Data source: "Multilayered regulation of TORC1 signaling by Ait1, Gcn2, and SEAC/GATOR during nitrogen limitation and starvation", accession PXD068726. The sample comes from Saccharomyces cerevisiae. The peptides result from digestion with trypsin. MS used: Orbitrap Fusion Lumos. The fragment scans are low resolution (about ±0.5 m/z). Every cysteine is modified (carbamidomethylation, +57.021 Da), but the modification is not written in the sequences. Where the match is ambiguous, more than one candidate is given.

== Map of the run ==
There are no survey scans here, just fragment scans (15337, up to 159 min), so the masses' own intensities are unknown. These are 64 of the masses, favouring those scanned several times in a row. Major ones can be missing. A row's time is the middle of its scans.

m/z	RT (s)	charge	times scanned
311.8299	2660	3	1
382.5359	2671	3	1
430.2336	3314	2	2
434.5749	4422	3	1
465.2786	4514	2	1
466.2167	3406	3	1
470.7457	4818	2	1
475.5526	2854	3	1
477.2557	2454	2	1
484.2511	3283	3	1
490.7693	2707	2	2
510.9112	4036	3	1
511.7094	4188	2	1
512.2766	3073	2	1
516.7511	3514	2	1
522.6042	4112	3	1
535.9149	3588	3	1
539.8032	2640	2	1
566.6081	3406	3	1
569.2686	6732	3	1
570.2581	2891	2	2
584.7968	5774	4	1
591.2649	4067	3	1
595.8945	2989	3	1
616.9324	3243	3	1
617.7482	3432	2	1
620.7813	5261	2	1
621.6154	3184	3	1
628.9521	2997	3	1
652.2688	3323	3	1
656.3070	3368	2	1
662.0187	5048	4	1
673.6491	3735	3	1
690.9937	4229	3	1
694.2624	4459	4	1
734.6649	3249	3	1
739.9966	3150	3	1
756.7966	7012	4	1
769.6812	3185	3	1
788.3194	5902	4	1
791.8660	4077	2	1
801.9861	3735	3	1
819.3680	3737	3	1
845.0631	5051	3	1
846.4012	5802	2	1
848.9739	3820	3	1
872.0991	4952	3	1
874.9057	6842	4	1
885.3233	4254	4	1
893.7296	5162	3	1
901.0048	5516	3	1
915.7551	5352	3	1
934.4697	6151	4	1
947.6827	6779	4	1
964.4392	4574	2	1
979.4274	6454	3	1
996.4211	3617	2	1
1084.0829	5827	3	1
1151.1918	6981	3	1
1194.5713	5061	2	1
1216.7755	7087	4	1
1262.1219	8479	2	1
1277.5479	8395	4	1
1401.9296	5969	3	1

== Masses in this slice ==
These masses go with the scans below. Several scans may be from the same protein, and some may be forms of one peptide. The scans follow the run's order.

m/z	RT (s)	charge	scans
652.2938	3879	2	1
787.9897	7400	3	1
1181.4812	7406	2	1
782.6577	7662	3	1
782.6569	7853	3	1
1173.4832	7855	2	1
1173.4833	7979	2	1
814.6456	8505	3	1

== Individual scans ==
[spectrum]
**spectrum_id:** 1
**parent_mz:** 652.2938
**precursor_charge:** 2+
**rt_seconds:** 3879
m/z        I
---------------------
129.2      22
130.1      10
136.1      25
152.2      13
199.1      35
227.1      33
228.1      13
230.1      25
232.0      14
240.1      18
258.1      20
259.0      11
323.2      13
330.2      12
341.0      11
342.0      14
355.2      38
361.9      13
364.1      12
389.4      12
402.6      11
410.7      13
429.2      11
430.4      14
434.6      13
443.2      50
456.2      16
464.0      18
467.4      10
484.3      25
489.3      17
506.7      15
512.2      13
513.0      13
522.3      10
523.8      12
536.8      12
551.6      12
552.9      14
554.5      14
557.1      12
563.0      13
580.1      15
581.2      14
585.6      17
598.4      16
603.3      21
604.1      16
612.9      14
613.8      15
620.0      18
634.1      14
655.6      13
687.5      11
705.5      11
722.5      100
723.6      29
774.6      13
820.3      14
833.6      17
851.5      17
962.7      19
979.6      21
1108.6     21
Possible peptides: {"PEQEPLS[Phospho]PNGR": "99%"}
Source protein: Vacuolar amino acid transporter 1 (AVT1, P47082)
Interpreted peaks: 199.1 -> a2; 227.1 -> b2; 232.0 -> y2; 355.2 -> b3; 410.7 -> y7++; 443.2 -> y4; 456.2 -> a4; 484.3 -> b4; 512.2 -> y5-H3PO4; 722.5 -> y7-H3PO4; 723.6 -> y7-H3PO4 13C; 820.3 -> y7; 851.5 -> y8-H3PO4; 979.6 -> y9-H3PO4; 1108.6 -> y10-H3PO4

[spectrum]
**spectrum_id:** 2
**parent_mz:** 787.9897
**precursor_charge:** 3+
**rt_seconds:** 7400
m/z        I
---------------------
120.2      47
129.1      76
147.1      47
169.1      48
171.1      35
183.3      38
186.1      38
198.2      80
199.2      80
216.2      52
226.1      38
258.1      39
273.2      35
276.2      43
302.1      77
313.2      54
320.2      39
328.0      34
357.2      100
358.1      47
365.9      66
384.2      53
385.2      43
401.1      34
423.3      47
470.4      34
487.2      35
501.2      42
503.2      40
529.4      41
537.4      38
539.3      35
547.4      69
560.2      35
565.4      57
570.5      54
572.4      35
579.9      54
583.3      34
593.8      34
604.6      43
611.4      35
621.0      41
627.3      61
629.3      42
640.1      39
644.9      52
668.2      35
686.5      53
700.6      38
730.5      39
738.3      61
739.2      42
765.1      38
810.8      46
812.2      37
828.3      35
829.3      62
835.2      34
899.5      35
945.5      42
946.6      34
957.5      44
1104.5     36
Possible peptides: {"GSAFS[Phospho]PDDSVSQFQSDGFM[Oxidation]TR": "55%", "GSAFSPDDSVS[Phospho]QFQSDGFM[Oxidation]TR": "20%", "GSAFSPDDS[Phospho]VSQFQSDGFM[Oxidation]TR": "20%"}
Source protein: Vacuolar amino acid transporter 1 (AVT1, P47082)
Interpreted peaks, taking the likeliest candidate: 120.2 -> imm(F); 216.2 -> b3; 276.2 -> y2; 423.3 -> y3; 570.5 -> y4; 627.3 -> y5 or b6; 810.8 -> b15++ or y14++; 829.3 -> y7; 957.5 -> y8; 1104.5 -> y9

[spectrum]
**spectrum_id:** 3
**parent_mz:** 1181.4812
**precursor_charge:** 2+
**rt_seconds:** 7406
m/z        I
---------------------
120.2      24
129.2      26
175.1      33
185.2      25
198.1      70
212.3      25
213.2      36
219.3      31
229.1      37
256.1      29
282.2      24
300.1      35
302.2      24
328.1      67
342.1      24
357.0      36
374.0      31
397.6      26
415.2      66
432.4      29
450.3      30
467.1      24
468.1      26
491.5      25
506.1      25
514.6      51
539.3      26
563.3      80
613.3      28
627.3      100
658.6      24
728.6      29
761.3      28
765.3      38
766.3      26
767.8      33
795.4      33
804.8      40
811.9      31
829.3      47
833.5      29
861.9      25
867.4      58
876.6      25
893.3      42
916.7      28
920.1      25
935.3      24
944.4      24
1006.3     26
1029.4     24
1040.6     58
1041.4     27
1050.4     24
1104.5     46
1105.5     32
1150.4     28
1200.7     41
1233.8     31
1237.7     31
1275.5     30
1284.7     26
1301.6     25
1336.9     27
Possible peptides: {"GSAFS[Phospho]PDDSVSQFQSDGFM[Oxidation]TR": "60%", "GSAFSPDDS[Phospho]VSQFQSDGFM[Oxidation]TR": "15%", "GSAFSPDDSVS[Phospho]QFQSDGFM[Oxidation]TR": "10%", "GS[Phospho]AFSPDDSVSQFQSDGFM[Oxidation]TR": "5%"}
Source protein: Vacuolar amino acid transporter 1 (AVT1, P47082)
Interpreted peaks, taking the likeliest candidate: 120.2 -> imm(F); 175.1 -> y1; 198.1 -> b3-H2O; 627.3 -> y5; 829.3 -> y7; 944.4 -> b9; 1104.5 -> y9; 1105.5 -> y9 13C; 1301.6 -> y11-H2O

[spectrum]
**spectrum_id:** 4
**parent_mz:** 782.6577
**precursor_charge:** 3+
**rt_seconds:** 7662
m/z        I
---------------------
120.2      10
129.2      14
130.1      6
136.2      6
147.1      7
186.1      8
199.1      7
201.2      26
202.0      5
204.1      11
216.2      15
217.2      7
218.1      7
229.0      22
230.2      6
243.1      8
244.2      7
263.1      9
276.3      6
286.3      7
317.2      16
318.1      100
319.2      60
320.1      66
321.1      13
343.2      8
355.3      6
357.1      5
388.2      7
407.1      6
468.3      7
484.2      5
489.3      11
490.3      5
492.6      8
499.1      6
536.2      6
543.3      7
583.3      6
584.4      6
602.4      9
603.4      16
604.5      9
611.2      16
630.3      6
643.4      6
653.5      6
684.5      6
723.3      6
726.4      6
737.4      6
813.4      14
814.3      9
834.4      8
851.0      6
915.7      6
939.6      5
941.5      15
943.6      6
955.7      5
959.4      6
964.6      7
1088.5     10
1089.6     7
Possible peptides: {"GSAFSPDDSVS[Phospho]QFQSDGFMTR": "45%", "GSAFS[Phospho]PDDSVSQFQSDGFMTR": "35%", "GSAFSPDDS[Phospho]VSQFQSDGFMTR": "15%"}
Source protein: Vacuolar amino acid transporter 1 (AVT1, P47082)
Interpreted peaks, taking the likeliest candidate: 120.2 -> imm(F); 204.1 -> y3++; 216.2 -> b3; 276.3 -> y2; 611.2 -> y5; 643.4 -> y11-H3PO4++; 726.4 -> y6; 813.4 -> y7; 814.3 -> y7 13C; 941.5 -> y8; 943.6 -> y17-H3PO4++; 1088.5 -> y9; 1089.6 -> y9 13C

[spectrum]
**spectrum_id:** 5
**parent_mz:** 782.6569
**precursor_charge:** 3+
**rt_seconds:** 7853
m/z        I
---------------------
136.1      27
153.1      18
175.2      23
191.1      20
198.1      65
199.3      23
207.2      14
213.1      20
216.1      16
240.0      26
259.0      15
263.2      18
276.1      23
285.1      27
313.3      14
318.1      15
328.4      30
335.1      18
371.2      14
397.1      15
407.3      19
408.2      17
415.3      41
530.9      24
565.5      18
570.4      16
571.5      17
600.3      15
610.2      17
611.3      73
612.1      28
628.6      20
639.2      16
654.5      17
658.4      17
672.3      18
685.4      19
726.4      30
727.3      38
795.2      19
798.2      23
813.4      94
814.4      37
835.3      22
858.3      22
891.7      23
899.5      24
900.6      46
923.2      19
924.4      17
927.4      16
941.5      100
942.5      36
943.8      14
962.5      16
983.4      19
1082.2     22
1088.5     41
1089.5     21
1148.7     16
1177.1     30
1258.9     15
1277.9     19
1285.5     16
Possible peptides: {"GSAFS[Phospho]PDDSVSQFQSDGFMTR": "50%", "GSAFSPDDS[Phospho]VSQFQSDGFMTR": "30%", "GSAFSPDDSVS[Phospho]QFQSDGFMTR": "15%"}
Source protein: Vacuolar amino acid transporter 1 (AVT1, P47082)
Interpreted peaks, taking the likeliest candidate: 175.2 -> y1; 198.1 -> b3-H2O; 216.1 -> b3; 276.1 -> y2; 407.3 -> y3; 611.3 -> y5; 612.1 -> y5 13C; 654.5 -> b13-H3PO4++; 726.4 -> y6; 813.4 -> y7; 814.4 -> y7 13C; 941.5 -> y8; 942.5 -> y8 13C; 1088.5 -> y9; 1089.5 -> y9 13C

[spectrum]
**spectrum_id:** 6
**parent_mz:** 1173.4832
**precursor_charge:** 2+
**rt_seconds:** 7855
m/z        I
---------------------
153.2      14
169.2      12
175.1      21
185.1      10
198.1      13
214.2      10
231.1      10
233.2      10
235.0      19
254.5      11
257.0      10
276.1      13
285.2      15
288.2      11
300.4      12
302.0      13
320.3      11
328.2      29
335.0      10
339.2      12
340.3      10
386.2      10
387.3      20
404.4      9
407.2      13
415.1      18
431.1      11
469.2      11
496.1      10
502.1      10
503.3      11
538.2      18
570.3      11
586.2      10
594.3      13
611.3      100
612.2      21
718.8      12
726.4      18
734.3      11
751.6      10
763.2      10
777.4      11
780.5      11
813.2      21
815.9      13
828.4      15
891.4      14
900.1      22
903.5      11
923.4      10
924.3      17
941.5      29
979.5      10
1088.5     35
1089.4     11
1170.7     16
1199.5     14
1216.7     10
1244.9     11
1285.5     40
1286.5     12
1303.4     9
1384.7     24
Possible peptides: {"GSAFSPDDS[Phospho]VSQFQSDGFMTR": "60%", "GSAFS[Phospho]PDDSVSQFQSDGFMTR": "20%", "GSAFSPDDSVS[Phospho]QFQSDGFMTR": "20%"}
Source protein: Vacuolar amino acid transporter 1 (AVT1, P47082)
Interpreted peaks, taking the likeliest candidate: 175.1 -> y1; 198.1 -> b3-H2O; 276.1 -> y2; 407.2 -> y3; 594.3 -> y5-NH3; 611.3 -> y5; 612.2 -> y5 13C; 726.4 -> y6; 777.4 -> b8; 941.5 -> y8; 1088.5 -> y9; 1089.4 -> y9 13C; 1199.5 -> y10-NH3; 1216.7 -> y10; 1285.5 -> y11-H2O

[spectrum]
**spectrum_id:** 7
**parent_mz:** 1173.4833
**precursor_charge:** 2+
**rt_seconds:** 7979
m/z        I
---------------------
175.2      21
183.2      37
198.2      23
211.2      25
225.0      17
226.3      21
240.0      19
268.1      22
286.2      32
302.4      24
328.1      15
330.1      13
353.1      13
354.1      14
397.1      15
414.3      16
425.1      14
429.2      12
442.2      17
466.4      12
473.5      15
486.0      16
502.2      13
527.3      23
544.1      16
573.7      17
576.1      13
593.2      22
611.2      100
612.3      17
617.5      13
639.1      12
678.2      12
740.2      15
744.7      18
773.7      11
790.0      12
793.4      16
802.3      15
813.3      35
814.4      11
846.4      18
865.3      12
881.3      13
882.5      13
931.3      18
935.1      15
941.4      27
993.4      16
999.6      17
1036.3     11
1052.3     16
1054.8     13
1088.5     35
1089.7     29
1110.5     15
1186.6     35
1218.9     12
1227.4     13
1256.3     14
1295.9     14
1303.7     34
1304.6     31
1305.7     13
Possible peptides: {"GSAFS[Phospho]PDDSVSQFQSDGFMTR": "65%", "GS[Phospho]AFSPDDSVSQFQSDGFMTR": "10%", "GSAFSPDDS[Phospho]VSQFQSDGFMTR": "10%"}
Source protein: Vacuolar amino acid transporter 1 (AVT1, P47082)
Interpreted peaks, taking the likeliest candidate: 175.2 -> y1; 198.2 -> b3-H2O; 502.2 -> a5; 593.2 -> y5-H2O; 611.2 -> y5; 612.3 -> y5 13C; 813.3 -> y7; 814.4 -> y7 13C; 846.4 -> b9-H3PO4; 941.4 -> y8; 1088.5 -> y9; 1303.7 -> y11; 1304.6 -> y11 13C

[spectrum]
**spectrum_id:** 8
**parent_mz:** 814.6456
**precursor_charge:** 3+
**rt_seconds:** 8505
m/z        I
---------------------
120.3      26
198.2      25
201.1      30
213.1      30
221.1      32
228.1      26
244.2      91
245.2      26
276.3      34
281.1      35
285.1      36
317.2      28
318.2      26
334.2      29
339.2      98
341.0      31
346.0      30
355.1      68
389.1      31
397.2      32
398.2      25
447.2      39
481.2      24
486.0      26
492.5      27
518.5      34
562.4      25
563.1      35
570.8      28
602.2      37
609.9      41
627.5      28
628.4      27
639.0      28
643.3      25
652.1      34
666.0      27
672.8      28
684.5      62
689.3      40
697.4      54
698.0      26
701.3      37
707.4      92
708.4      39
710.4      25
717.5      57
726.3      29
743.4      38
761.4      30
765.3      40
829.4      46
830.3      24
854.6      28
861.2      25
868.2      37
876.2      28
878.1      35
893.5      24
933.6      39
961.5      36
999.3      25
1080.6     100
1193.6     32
Possible peptides: {"GSAFS[Phospho]PDDSVS[Phospho]QFQSDGFM[Oxidation]TR": "20%", "GSAFS[Phospho]PDDS[Phospho]VSQFQSDGFM[Oxidation]TR": "10%", "GSAFSPDDS[Phospho]VS[Phospho]QFQSDGFM[Oxidation]TR": "10%", "GS[Phospho]AFS[Phospho]PDDSVSQFQSDGFM[Oxidation]TR": "5%"}
Source protein: Vacuolar amino acid transporter 1 (AVT1, P47082), if the peptide is right
Interpreted peaks, taking the likeliest candidate: 120.3 -> imm(F); 198.2 -> b3-H2O; 276.3 -> y2; 627.5 -> y5 or b6; 743.4 -> b13++; 829.4 -> y7; 830.3 -> y7 13C; 961.5 -> b18-H3PO4++

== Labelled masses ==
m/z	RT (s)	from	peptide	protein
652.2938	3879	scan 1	PEQEPLS[Phospho]PNGR	AVT1
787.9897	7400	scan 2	GSAFS[Phospho]PDDSVSQFQSDGFM[Oxidation]TR (site uncertain)	AVT1
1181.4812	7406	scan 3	GSAFS[Phospho]PDDSVSQFQSDGFM[Oxidation]TR (site uncertain)	AVT1
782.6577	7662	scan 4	GSAFSPDDSVS[Phospho]QFQSDGFMTR (site uncertain)	AVT1
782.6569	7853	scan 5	GSAFS[Phospho]PDDSVSQFQSDGFMTR (site uncertain)	AVT1
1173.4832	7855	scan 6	GSAFSPDDS[Phospho]VSQFQSDGFMTR (site uncertain)	AVT1
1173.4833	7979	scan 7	GSAFS[Phospho]PDDSVSQFQSDGFMTR (site uncertain)	AVT1
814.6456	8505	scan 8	GSAFS[Phospho]PDDSVS[Phospho]QFQSDGFM[Oxidation]TR (only a guess)	AVT1, if the peptide is right

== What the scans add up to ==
- Scans 1, 2, 3, 4, 5, 6 and 7: 2 peptides of Vacuolar amino acid transporter 1 (AVT1, P47082). These scans cover residues 2-12 and 27-47 of its 602 residues. Scan 8 may belong here too.